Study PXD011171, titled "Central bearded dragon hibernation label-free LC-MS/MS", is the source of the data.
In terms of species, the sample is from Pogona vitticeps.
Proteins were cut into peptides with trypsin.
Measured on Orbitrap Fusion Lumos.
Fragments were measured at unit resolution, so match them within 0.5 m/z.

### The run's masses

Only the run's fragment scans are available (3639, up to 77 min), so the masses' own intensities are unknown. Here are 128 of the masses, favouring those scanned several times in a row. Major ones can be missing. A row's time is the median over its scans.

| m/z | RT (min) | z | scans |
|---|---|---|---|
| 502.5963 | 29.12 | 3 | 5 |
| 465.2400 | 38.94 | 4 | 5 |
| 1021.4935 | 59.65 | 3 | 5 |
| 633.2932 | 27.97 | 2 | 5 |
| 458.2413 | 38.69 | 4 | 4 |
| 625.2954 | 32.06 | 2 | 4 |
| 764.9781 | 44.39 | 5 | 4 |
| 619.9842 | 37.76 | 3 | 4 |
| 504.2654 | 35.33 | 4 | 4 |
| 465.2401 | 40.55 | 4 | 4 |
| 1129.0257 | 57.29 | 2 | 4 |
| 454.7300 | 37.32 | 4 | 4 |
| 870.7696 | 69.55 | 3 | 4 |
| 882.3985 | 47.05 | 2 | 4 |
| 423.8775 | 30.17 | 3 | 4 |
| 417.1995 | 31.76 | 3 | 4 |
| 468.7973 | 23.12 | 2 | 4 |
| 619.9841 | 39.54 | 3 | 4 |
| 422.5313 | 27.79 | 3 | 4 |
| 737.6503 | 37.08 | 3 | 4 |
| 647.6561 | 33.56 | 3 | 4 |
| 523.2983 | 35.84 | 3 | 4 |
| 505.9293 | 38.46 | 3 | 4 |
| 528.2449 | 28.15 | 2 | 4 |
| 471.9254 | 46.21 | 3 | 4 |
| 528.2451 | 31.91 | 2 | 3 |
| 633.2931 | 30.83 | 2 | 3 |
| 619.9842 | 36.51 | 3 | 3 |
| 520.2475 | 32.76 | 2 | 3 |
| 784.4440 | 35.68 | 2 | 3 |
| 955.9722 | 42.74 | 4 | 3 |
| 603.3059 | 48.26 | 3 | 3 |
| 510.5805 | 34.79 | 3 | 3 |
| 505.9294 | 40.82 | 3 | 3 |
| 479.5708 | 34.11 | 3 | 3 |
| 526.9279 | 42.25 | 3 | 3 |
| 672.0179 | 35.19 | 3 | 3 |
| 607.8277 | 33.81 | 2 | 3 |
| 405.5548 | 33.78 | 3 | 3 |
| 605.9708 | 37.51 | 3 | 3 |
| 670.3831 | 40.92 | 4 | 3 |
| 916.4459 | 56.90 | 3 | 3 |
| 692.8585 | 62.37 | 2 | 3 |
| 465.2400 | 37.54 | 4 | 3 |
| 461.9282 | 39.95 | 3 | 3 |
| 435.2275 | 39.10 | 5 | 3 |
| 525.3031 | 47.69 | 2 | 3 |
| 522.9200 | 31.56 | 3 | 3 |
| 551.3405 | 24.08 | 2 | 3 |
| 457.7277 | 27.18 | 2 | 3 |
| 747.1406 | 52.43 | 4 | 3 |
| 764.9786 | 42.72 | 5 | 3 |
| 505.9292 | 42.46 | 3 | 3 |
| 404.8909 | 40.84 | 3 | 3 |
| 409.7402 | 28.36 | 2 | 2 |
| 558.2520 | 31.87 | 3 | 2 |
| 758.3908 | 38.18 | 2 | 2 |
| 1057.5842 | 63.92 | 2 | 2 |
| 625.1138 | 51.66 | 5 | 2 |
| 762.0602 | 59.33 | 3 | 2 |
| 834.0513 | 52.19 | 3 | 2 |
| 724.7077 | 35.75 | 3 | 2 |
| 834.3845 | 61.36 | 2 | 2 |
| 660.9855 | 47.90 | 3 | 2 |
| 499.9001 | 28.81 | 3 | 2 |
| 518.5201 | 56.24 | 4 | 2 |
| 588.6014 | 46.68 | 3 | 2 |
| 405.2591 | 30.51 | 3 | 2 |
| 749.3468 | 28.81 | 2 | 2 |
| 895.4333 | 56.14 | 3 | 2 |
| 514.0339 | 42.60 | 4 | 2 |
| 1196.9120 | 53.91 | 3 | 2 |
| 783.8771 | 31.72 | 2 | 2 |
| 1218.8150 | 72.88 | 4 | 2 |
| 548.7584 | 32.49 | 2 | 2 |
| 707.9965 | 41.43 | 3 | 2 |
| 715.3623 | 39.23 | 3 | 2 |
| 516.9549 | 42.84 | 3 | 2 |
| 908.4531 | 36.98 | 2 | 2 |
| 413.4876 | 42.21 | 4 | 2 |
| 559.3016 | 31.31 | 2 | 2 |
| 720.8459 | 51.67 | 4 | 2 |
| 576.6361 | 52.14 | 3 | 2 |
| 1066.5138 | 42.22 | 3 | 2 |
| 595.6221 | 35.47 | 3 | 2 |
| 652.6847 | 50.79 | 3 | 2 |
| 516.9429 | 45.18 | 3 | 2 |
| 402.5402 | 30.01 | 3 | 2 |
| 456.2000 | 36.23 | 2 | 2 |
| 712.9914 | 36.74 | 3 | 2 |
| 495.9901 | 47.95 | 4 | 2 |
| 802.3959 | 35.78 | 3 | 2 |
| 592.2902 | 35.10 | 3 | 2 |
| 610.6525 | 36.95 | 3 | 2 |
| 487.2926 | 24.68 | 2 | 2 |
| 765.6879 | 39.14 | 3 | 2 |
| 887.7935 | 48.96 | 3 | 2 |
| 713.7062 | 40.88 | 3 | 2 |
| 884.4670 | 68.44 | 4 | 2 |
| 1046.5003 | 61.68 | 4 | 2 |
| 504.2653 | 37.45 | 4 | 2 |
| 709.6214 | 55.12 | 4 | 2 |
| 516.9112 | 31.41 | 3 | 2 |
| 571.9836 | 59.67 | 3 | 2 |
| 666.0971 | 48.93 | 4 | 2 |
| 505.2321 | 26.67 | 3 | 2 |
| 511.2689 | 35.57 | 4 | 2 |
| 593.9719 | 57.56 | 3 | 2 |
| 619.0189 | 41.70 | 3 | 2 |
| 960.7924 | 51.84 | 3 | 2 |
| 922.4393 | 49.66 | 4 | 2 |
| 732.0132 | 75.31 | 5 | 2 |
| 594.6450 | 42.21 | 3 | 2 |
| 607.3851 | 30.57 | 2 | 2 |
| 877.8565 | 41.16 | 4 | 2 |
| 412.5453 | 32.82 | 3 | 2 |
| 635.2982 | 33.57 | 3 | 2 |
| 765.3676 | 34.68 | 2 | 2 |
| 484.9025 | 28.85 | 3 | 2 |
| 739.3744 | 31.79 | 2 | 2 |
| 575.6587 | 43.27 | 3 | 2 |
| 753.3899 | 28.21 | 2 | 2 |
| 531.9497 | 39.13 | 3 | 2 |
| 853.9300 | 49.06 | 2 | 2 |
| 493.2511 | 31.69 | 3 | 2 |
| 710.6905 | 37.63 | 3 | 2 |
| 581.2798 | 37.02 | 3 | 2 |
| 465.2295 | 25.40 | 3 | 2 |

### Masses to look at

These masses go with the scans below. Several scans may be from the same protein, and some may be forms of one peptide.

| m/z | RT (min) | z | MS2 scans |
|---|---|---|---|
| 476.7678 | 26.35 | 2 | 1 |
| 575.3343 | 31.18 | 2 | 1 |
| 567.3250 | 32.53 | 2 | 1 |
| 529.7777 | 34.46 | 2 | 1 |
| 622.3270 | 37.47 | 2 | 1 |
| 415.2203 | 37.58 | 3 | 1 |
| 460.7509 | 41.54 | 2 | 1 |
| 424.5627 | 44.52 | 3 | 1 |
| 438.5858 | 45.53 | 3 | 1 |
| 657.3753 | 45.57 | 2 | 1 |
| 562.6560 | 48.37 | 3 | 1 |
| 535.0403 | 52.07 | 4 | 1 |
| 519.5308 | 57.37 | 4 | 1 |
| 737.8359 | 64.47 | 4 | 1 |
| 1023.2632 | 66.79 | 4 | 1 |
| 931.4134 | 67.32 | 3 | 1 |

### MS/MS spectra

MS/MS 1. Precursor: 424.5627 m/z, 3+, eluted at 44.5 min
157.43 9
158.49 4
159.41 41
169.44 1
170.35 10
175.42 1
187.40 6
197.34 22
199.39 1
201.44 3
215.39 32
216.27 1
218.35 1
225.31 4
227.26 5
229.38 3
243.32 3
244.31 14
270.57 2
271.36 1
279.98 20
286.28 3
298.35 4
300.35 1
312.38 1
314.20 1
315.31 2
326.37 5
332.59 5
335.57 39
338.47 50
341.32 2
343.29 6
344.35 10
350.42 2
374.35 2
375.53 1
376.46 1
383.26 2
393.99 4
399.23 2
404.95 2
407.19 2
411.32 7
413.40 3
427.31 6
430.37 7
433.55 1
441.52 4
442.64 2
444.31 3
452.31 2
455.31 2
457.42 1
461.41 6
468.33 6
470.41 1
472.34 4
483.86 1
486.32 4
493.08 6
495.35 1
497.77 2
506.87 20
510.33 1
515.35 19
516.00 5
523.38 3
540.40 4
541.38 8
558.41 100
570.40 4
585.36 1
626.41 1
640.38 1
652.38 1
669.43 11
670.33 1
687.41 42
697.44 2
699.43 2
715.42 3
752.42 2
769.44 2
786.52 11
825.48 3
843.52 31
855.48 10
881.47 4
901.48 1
Fragment matches:
y4	461.41
y5	558.41
y5²⁺	279.98
y6	687.41
y6²⁺	344.35
y7	786.52
y7²⁺	393.99
y8	843.52
y9²⁺	515.35
b2	243.32
b4	486.32
y4-NH3	444.31
y5-H2O	540.40
y5-NH3	541.38
y6-H2O	669.43
y8-H2O	825.48
b3-H2O	411.32
b4-H2O	468.33
b3²⁺ or a2	215.39
y6-H2O M+1	670.33
Peptide: EIWGVEPSRAK (prob. 99%)
From: Alpha-1,4 glucan phosphorylase (PYGM, A0A6J0UG01)

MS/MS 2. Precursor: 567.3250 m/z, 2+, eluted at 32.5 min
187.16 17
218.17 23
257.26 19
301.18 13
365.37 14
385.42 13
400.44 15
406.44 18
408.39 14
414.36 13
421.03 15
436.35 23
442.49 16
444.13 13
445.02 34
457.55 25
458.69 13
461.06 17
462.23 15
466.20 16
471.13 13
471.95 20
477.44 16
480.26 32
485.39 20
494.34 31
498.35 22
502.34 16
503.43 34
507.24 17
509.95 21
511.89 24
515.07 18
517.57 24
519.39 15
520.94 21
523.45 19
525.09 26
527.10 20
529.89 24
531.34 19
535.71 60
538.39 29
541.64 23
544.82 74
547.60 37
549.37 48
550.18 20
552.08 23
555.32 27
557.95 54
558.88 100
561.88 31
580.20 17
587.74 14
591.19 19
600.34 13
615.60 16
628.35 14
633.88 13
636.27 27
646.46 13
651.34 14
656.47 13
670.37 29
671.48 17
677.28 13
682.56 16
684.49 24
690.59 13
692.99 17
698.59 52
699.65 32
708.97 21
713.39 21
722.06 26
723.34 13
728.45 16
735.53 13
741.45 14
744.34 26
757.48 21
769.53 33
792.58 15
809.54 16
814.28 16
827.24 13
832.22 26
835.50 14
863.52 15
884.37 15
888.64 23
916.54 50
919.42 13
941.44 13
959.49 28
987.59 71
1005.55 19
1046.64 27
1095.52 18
Fragment matches:
y2	218.17
y3	365.37
y4	436.35
y7	735.53
y8	863.52
b4	498.35
b6	698.59
b7	769.53
b8	916.54
b9	987.59
b9²⁺	494.34
b4-H2O	480.26
Peptide: NRKVAEAFAK (prob. 99%)
From: Glycerol-3-phosphate dehydrogenase [NAD(+)] (GPD1, A0A6J0SY60)

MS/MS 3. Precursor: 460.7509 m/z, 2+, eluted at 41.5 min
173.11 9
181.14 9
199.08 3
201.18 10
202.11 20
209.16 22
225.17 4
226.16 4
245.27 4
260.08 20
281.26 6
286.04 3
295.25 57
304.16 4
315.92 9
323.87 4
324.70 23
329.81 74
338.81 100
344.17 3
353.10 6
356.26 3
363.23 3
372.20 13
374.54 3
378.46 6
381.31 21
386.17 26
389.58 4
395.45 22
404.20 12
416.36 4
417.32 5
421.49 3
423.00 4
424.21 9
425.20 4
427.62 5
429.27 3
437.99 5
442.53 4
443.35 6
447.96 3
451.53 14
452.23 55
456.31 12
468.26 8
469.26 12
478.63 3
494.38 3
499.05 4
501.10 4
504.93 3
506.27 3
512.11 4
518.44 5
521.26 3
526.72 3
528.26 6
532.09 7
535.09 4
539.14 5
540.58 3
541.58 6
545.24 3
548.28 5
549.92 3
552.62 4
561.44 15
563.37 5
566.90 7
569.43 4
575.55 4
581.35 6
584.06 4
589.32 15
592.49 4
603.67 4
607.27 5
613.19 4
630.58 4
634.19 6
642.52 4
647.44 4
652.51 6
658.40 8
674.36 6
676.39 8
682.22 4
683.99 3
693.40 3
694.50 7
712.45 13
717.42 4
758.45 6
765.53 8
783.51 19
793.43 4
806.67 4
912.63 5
Fragment matches:
y2	245.27
y4	469.26
y7	712.45
y8	783.51
b2	209.16
b4	353.10
b6	589.32
b6²⁺	295.25
b7	676.39
b7²⁺	338.81
b8²⁺	395.45
y8-H2O	765.53
b7-H2O	658.40
b7-H2O²⁺	329.81
a2	181.14
Peptide: HASGVHSLL (prob. 99%)
From: Coiled-coil-helix-coiled-coil-helix domain-containing protein 10, mitochondrial (CHCHD10, A0A6J0SCS1)

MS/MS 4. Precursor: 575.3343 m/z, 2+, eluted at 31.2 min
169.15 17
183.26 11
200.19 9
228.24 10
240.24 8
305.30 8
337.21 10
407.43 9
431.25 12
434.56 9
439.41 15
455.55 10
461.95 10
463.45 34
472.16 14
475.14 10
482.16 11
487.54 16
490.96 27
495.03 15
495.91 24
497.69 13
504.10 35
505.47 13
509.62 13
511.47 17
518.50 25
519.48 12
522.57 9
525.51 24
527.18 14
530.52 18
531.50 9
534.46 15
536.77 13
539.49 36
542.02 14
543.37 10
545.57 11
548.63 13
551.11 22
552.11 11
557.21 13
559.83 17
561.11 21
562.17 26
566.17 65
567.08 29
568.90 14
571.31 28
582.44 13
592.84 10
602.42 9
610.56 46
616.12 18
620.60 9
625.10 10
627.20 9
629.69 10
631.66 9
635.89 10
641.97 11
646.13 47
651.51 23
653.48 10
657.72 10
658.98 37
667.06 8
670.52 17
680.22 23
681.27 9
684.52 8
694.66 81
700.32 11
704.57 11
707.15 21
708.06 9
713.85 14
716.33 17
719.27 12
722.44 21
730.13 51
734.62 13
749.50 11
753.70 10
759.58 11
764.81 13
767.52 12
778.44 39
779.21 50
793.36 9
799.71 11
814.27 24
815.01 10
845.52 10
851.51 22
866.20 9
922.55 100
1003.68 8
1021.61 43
Fragment matches:
y3	305.30
y5	504.10
y6	651.51
y7	722.44
y8	851.51
y9	922.55
y10	1021.61
b2	228.24
b8	845.52
b10	1003.68
a2	200.19
parent-H2O²⁺	566.17
Peptide: KVAEAFAKTGK (prob. 99%)
From: Glycerol-3-phosphate dehydrogenase [NAD(+)] (GPD1, A0A6J0SY60)

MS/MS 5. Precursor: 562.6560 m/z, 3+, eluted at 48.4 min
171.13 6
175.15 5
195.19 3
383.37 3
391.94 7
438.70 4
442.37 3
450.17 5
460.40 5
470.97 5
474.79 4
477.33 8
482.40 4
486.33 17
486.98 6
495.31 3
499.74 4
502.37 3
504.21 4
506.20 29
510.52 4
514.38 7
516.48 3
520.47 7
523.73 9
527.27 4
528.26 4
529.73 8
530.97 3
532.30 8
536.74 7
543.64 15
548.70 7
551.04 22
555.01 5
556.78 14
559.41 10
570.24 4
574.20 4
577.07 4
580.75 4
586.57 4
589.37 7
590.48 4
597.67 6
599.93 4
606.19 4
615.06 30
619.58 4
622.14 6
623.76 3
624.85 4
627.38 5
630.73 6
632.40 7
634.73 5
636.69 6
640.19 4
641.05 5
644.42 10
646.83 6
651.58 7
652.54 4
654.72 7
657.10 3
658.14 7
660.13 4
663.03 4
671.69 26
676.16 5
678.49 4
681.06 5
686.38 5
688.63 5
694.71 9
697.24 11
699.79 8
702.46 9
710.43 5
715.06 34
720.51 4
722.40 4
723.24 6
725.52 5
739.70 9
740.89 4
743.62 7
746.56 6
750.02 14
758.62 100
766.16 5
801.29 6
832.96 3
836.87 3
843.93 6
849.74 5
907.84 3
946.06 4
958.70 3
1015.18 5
Fragment matches:
y1	175.15
y5	589.37
y6	702.46
y8²⁺	486.33
y9²⁺	551.04
y10²⁺	615.06
y11²⁺	671.69
y12²⁺	715.06
y13²⁺	758.62
y13³⁺	506.20
y14³⁺	543.64
b2	171.13
y12³⁺ or y8-H2O²⁺	477.33
parent-H2O³⁺	556.78
y5 M+1	590.48
Peptide: GLSSIKELRLESPTR (prob. 99%)
From: Gamma-sarcoglycan (SGCG, A0ABM5FWM7)

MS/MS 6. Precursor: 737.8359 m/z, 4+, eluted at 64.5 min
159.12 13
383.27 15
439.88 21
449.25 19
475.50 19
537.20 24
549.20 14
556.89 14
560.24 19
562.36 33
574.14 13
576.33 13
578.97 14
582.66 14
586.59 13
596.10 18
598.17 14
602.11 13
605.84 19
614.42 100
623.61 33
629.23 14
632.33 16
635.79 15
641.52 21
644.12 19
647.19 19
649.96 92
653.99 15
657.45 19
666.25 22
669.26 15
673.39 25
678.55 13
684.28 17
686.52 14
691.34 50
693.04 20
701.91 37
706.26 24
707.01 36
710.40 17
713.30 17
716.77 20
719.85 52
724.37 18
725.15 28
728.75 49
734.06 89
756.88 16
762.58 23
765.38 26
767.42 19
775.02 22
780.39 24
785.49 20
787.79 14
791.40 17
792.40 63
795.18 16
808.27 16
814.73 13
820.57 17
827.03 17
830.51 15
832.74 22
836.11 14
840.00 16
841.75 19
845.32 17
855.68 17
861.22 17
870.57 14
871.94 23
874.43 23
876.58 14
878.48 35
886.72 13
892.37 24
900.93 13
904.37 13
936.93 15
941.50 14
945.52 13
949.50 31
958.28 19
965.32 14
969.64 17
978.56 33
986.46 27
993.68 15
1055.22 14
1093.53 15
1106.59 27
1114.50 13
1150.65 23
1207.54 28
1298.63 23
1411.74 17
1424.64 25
Fragment matches:
y3	449.25
y4	562.36
y5	691.34
y6	792.40
y7	978.56
y8	1093.53
y9	1150.65
y10	1207.54
y11²⁺	684.28
y12	1424.64
b5	537.20
b7	765.38
b7²⁺	383.27
b8	878.48
b8²⁺	439.88
b9	949.50
b9²⁺	475.50
b10²⁺	556.89
b11²⁺	614.42
b12	1298.63
b12²⁺	649.96
b13	1411.74
b15²⁺	791.40
b20³⁺	719.85
y5-H2O	673.39
imm(W)	159.12
Peptide: RGHDAPMIAYDAILGC(cam)GGDWTELC(cam)NR (prob. 99%)
From: Inactive ADP-ribosyltransferase ARH2 (ADPRHL1, A0A6J0SX42)

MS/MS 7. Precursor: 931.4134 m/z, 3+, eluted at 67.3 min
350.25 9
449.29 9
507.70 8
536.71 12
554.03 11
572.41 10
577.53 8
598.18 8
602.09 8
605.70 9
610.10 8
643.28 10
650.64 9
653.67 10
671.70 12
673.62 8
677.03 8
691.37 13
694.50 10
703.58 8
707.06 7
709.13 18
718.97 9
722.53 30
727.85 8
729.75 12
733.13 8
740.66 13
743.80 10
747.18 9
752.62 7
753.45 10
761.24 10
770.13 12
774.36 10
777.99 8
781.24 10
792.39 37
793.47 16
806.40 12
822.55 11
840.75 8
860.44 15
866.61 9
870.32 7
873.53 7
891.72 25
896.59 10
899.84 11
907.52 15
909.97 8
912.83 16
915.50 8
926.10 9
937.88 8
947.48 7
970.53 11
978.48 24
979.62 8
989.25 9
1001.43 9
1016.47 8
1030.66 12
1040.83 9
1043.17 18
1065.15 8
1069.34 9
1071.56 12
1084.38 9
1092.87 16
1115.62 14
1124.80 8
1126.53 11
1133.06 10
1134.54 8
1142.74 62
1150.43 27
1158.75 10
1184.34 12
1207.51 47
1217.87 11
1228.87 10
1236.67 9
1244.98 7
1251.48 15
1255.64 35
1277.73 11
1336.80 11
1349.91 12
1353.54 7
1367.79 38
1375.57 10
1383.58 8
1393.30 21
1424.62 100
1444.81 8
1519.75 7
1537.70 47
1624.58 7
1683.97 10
Against scan 6, this peptide measures about 156.10 Da lighter. Shared peaks include that scan's y3, y5, y6, y7, y9, y10 and y12. Moved by the same mass: that scan's b8 to 722.53 (b7 here), b12 to 1142.74 (b11 here), b13 to 1255.64 (b12 here).
Fragment matches:
y3	449.29
y5	691.37
y6	792.39
y7	978.48
y9	1150.43
y10	1207.51
y11	1367.79
y12	1424.62
y13	1537.70
y19²⁺	1092.87
b7	722.53
b10	1071.56
b11	1142.74
b12	1255.64
b19²⁺	1001.43
y6-H2O	774.36
y13-H2O	1519.75
y7 M+1	979.62
Peptide: GHDAPMIAYDAILGC(cam)GGDWTELC(cam)NR (prob. 99%)
From: Inactive ADP-ribosyltransferase ARH2 (ADPRHL1, A0A6J0SX42)

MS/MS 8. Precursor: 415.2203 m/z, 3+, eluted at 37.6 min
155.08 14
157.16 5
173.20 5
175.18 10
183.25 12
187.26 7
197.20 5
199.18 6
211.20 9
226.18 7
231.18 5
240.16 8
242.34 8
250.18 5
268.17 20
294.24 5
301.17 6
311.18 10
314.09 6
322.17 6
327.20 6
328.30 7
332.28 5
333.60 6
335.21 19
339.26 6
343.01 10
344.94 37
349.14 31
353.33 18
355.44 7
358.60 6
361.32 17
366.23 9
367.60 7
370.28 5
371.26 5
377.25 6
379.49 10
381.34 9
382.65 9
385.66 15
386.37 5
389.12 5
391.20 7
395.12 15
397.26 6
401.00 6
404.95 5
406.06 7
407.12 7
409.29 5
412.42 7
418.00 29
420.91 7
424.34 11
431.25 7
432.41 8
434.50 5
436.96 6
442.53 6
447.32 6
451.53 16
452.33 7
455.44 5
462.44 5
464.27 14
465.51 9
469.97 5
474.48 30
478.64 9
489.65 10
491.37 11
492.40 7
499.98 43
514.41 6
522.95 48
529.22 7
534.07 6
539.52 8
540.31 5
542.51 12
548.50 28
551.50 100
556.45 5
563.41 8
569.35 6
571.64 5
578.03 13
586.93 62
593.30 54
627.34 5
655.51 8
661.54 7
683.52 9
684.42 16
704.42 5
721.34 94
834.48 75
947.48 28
Fragment matches:
y1	175.18
y2	335.21
y3	464.27
y4	593.30
y5	721.34
y5²⁺	361.32
y6	834.48
y6²⁺	418.00
y7	947.48
y7²⁺	474.48
y8²⁺	522.95
y8³⁺	349.14
y9²⁺	551.50
y10²⁺	586.93
y1-H2O	157.16
y9-H2O²⁺	542.51
y10-H2O²⁺	578.03
Peptide: AAGPLLKEEC(cam)R (prob. 99%)
From: ADP-ribose glycohydrolase MACROD1 isoform X1 (MACROD1, A0ABM5F3R2)

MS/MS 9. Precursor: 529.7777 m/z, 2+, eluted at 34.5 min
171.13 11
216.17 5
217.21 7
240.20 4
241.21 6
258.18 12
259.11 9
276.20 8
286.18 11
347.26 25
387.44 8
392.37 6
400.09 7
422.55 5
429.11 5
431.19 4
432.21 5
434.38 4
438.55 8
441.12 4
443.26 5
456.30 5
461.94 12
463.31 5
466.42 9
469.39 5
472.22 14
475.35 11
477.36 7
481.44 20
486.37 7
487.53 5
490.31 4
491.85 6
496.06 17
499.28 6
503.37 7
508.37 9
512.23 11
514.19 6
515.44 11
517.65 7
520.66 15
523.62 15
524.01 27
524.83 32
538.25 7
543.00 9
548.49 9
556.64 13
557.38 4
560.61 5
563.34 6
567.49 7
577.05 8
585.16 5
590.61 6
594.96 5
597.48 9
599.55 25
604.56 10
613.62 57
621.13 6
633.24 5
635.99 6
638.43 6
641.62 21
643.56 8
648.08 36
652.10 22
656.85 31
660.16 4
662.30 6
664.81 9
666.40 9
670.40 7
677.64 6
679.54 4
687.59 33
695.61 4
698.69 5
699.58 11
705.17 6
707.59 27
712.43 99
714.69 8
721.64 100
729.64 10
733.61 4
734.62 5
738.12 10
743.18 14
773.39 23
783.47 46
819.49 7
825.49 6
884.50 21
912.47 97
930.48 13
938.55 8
Fragment matches:
y2	276.20
y3	347.26
y5	563.34
y7	773.39
y7²⁺	387.44
b2	286.18
b5	597.48
b6	712.43
b7	783.47
b8	912.47
a8	884.50
a2 or y2-H2O	258.18
parent-H2O²⁺	520.66
Peptide: (ac)-SRPLTDAEK (prob. 98%)
From: Alpha-1,4 glucan phosphorylase (PYGM, A0A6J0UG01)

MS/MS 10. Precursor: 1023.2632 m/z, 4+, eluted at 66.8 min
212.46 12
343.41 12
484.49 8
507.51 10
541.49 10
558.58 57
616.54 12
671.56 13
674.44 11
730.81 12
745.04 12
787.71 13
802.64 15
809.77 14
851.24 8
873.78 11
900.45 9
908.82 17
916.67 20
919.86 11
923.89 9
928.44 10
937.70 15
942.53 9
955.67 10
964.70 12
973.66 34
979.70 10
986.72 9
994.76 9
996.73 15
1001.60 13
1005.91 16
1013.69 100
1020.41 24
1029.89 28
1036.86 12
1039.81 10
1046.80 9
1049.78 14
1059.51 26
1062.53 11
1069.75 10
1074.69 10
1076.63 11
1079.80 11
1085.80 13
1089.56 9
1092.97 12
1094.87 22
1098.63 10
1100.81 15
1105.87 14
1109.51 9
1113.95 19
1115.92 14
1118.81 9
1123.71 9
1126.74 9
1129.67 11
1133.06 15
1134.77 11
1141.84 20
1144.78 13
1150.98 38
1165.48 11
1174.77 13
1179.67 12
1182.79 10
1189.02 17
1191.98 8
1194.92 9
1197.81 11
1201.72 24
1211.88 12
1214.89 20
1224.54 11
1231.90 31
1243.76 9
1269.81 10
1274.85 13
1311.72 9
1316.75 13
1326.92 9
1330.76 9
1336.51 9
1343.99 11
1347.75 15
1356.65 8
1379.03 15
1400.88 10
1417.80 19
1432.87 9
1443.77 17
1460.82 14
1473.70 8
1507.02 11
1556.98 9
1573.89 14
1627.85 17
Fragment matches:
y5	558.58
y6	671.56
y7	802.64
y9	1013.69
y9²⁺	507.51
y10	1144.78
y11	1201.72
y12	1316.75
y13	1417.80
y15	1627.85
b11	1347.75
b11²⁺	674.44
b12	1460.82
b13	1573.89
b16²⁺	973.66
b20²⁺	1150.98
b21²⁺	1231.90
b11-NH3	1330.76
b13-NH3	1556.98
b18-H2O²⁺	1049.78
b20-H2O²⁺	1141.84
b24-H2O²⁺	1379.03
a12	1432.87
b13²⁺ or b6	787.71
b7 or y8	916.67
Peptide: KPLRYEESTNELINEELGIAYPITDGMPNMIPQSAR (prob. 99%)
From: Protein preY, mitochondrial (PYURF, A0A6J0U1I4)

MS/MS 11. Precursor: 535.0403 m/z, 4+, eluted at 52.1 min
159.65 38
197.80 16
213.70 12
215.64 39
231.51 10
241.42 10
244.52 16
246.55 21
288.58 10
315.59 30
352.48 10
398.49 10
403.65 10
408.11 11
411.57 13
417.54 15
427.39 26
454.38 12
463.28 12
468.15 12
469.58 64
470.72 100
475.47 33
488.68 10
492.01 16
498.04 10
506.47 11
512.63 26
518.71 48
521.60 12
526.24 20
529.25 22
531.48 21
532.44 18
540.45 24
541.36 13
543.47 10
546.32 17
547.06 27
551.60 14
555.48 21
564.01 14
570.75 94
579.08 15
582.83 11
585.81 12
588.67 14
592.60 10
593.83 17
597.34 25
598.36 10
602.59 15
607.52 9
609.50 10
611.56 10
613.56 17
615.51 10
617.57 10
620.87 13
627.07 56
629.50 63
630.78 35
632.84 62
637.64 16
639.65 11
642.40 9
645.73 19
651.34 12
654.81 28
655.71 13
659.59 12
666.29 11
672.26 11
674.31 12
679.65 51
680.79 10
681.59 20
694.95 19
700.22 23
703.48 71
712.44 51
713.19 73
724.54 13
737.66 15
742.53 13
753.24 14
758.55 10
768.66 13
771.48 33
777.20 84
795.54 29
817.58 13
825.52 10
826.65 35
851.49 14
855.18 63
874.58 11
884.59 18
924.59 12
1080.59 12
Against scan 1, the neutral mass is about 865.47 Da heavier. Moved by the same mass, divided by the ion's charge: scan 1's y5²⁺ to 712.44 (y13²⁺ here), y6²⁺ to 777.20 (y14²⁺ here), y7²⁺ to 826.65 (y15²⁺ here).
Fragment matches:
y5	629.50
y6	700.22
y7	771.48
y8	884.59
y13²⁺	712.44
y13³⁺	475.47
y14²⁺	777.20
y15²⁺	826.65
y16²⁺	855.18
y16³⁺	570.75
y14³⁺ or b9-H2O²⁺	518.71
Peptide: EIWGVEPSRAKLAAPDELR (prob. 99%)
From: Alpha-1,4 glucan phosphorylase (PYGM, A0A6J0UG01)

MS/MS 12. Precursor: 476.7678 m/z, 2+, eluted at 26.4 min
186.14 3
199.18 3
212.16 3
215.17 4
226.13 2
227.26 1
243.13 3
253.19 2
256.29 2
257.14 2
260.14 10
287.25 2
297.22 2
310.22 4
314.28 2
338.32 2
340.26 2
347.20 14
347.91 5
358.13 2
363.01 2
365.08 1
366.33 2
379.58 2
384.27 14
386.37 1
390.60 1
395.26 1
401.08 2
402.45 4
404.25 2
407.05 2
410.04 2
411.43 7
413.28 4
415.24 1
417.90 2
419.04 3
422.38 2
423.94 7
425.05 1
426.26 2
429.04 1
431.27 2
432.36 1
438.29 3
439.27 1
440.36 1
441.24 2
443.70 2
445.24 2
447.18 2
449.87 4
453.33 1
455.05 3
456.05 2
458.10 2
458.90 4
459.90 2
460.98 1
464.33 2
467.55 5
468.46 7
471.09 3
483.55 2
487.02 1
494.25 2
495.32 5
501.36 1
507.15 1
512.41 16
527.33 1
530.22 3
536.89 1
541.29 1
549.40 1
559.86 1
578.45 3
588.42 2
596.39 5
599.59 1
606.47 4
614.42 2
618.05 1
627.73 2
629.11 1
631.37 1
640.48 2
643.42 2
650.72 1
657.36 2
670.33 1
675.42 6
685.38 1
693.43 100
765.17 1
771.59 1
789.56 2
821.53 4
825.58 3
Fragment matches:
y2	310.22
y3	438.29
y4	495.32
y5	596.39
y6	693.43
y6²⁺	347.20
y7	821.53
b2	260.14
y5-H2O	578.45
y6-H2O	675.42
b2-NH3	243.13
Peptide: MKPTGKKY (prob. 99%)
From: Protein S100-A10 (S100A10, A0A6J0TZR2)

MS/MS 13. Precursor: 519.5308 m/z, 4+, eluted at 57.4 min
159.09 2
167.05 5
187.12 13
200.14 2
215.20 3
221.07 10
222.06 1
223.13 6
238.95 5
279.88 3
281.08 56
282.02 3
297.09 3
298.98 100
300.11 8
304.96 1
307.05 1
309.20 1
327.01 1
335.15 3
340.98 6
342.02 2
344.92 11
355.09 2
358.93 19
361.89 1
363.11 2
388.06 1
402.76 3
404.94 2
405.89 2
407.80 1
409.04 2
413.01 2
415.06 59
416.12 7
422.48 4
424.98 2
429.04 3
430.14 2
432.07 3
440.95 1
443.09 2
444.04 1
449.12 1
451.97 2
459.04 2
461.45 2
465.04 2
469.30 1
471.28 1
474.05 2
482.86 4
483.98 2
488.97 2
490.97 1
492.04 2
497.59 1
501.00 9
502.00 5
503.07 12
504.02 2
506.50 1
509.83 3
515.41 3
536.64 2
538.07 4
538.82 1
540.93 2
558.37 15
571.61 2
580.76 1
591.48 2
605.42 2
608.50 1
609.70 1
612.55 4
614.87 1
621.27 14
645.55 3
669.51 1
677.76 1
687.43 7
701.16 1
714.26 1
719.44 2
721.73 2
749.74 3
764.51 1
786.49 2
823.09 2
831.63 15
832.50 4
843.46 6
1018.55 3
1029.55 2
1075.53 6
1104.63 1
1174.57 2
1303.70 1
Compared with scan 1, this peptide measures about 803.43 Da heavier. Shared peaks include that scan's y4, y5, y5²⁺, y6 and y8.
Fragment matches:
y4	461.45
y5	558.37
y5²⁺	279.88
y6	687.43
y8	843.46
y8²⁺	422.48
y14²⁺	831.63
y16³⁺	621.27
b2	215.20
b7²⁺	402.76
b11²⁺	645.55
a2	187.12
Peptide: TIAQYAREIWGVEPSRAK (prob. 99%)
From: Alpha-1,4 glucan phosphorylase (PYGM, A0A6J0UG01)

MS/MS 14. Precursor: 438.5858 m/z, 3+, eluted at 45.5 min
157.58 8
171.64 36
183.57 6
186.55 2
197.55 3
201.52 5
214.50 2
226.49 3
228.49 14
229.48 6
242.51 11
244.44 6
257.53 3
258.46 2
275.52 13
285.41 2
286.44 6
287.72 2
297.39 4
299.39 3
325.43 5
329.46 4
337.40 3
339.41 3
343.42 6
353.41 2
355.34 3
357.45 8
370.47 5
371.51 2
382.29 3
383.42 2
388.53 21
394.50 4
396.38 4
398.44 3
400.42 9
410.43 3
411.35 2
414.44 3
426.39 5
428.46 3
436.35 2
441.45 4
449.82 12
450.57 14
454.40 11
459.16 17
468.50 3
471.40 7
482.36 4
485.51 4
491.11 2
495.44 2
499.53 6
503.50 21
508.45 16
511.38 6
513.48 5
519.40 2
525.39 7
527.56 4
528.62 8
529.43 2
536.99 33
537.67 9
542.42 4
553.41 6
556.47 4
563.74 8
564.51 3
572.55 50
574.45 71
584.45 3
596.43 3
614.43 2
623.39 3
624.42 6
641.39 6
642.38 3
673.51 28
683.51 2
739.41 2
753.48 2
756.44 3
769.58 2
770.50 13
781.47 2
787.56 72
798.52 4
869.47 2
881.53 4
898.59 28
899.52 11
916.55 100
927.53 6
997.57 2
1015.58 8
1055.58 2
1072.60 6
Fragment matches:
y2	275.52
y3	388.53
y4	503.50
y5	574.45
y6	673.51
y6²⁺	337.40
y7	787.56
y7²⁺	394.50
y8	916.55
y8²⁺	459.16
y9	1015.58
y9²⁺	508.45
y10	1072.60
y10²⁺	536.99
y11²⁺	572.55
b4	299.39
b5	398.44
b7	641.39
y5-H2O	556.47
y7-NH3	770.50
y8-H2O²⁺	449.82
y8-H2O or a10	898.59
b7 M+1	642.38
Peptide: GLAGVENVADLKK (prob. 99%)
From: Alpha-1,4 glucan phosphorylase (PYGM, A0A6J0UG01)

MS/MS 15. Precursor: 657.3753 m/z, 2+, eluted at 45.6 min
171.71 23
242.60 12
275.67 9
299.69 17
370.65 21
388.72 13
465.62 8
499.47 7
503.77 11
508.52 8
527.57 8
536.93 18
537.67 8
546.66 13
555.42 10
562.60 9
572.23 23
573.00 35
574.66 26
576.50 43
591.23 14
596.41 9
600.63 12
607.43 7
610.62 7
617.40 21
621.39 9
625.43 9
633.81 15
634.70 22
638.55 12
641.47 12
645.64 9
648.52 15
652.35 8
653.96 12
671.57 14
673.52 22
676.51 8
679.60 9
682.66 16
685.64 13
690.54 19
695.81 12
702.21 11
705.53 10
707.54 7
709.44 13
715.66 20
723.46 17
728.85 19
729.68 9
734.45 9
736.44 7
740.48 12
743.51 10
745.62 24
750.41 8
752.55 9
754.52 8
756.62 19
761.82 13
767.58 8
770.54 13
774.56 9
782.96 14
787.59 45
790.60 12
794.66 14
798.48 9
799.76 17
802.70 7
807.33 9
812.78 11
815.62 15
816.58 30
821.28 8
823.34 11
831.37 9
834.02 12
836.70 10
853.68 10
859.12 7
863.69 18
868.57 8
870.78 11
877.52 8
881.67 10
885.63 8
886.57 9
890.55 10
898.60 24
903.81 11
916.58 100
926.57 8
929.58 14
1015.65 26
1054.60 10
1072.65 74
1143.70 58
The same neutral mass as scan 14, in a different charge state and at about the same time. Recurring here: that scan's b7, y6, y7, y8, y9, y9²⁺, y10 and y10²⁺.
Fragment matches:
y6	673.52
y7	787.59
y8	916.58
y9	1015.65
y9²⁺	508.52
y10	1072.65
y10²⁺	536.93
y11	1143.70
b7	641.47
b8	740.48
b10	926.57
y7-NH3	770.54
b8-NH3	723.46
parent-H2O²⁺	648.52
Peptide: GLAGVENVADLKK (prob. 99%)
From: Alpha-1,4 glucan phosphorylase (PYGM, A0A6J0UG01)

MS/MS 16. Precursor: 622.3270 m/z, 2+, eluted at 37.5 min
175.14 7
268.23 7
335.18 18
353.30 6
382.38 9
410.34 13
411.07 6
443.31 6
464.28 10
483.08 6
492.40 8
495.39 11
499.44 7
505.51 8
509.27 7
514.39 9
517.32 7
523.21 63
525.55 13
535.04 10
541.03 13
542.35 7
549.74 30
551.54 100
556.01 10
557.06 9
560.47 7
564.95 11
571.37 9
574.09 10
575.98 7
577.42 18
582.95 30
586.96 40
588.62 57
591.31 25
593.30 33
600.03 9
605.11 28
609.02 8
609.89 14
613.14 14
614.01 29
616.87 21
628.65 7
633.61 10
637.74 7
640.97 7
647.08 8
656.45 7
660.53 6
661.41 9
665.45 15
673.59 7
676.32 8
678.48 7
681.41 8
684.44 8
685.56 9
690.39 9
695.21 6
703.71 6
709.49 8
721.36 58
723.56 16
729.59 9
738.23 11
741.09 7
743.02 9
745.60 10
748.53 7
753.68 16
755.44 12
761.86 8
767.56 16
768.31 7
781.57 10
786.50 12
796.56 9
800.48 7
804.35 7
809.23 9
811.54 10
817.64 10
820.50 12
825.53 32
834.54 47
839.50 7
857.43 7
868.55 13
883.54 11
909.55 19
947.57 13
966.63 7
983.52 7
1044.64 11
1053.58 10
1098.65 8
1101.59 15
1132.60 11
Same neutral mass as scan 8, in a different charge state and at about the same time. Recurring here: scan 8's y2, y3, y4, y5, y6, y7, y9²⁺ and y10²⁺.
Fragment matches:
y1	175.14
y2	335.18
y3	464.28
y4	593.30
y5	721.36
y6	834.54
y7	947.57
y8	1044.64
y9	1101.59
y9²⁺	551.54
y10²⁺	586.96
b5	410.34
b9	909.55
a6	495.39
b6 or y8²⁺	523.21
Peptide: AAGPLLKEEC(cam)R (prob. 99%)
From: ADP-ribose glycohydrolase MACROD1 isoform X1 (MACROD1, A0ABM5F3R2)

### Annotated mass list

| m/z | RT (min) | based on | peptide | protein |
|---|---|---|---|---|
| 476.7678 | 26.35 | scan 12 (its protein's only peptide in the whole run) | MKPTGKKY | S100A10 (rests on one peptide) |
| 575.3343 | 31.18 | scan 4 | KVAEAFAKTGK | GPD1 |
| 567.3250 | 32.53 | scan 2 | NRKVAEAFAK | GPD1 |
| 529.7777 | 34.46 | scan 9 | (ac)-SRPLTDAEK | PYGM |
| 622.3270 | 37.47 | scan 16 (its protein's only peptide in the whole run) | AAGPLLKEEC(cam)R | MACROD1 (rests on one peptide) |
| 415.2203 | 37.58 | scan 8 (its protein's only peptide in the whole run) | AAGPLLKEEC(cam)R | MACROD1 (rests on one peptide) |
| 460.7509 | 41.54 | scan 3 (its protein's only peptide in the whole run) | HASGVHSLL | CHCHD10 (rests on one peptide) |
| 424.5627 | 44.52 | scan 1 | EIWGVEPSRAK | PYGM |
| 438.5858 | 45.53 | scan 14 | GLAGVENVADLKK | PYGM |
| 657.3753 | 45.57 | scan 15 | GLAGVENVADLKK | PYGM |
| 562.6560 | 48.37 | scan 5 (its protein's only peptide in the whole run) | GLSSIKELRLESPTR | SGCG (rests on one peptide) |
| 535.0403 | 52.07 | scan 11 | EIWGVEPSRAKLAAPDELR | PYGM |
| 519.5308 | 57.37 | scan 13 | TIAQYAREIWGVEPSRAK | PYGM |
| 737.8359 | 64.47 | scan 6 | RGHDAPMIAYDAILGC(cam)GGDWTELC(cam)NR | ADPRHL1 |
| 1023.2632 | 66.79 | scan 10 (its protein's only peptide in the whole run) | KPLRYEESTNELINEELGIAYPITDGMPNMIPQSAR | PYURF (rests on one peptide) |
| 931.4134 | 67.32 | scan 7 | GHDAPMIAYDAILGC(cam)GGDWTELC(cam)NR | ADPRHL1 |

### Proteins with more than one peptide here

- Scans 1, 9, 11, 13, 14 and 15: 5 peptides of Alpha-1,4 glucan phosphorylase (PYGM, A0A6J0UG01). These scans cover residues 2-10, 18-30 and 817-842 of its 843 residues.
- Scans 2 and 4: 2 peptides of Glycerol-3-phosphate dehydrogenase [NAD(+)] (GPD1, A0A6J0SY60). These scans cover residues 270-282 of its 349 residues.
- Scans 6 and 7: 2 peptides of Inactive ADP-ribosyltransferase ARH2 (ADPRHL1, A0A6J0SX42). These scans cover residues 272-297 of its 354 residues.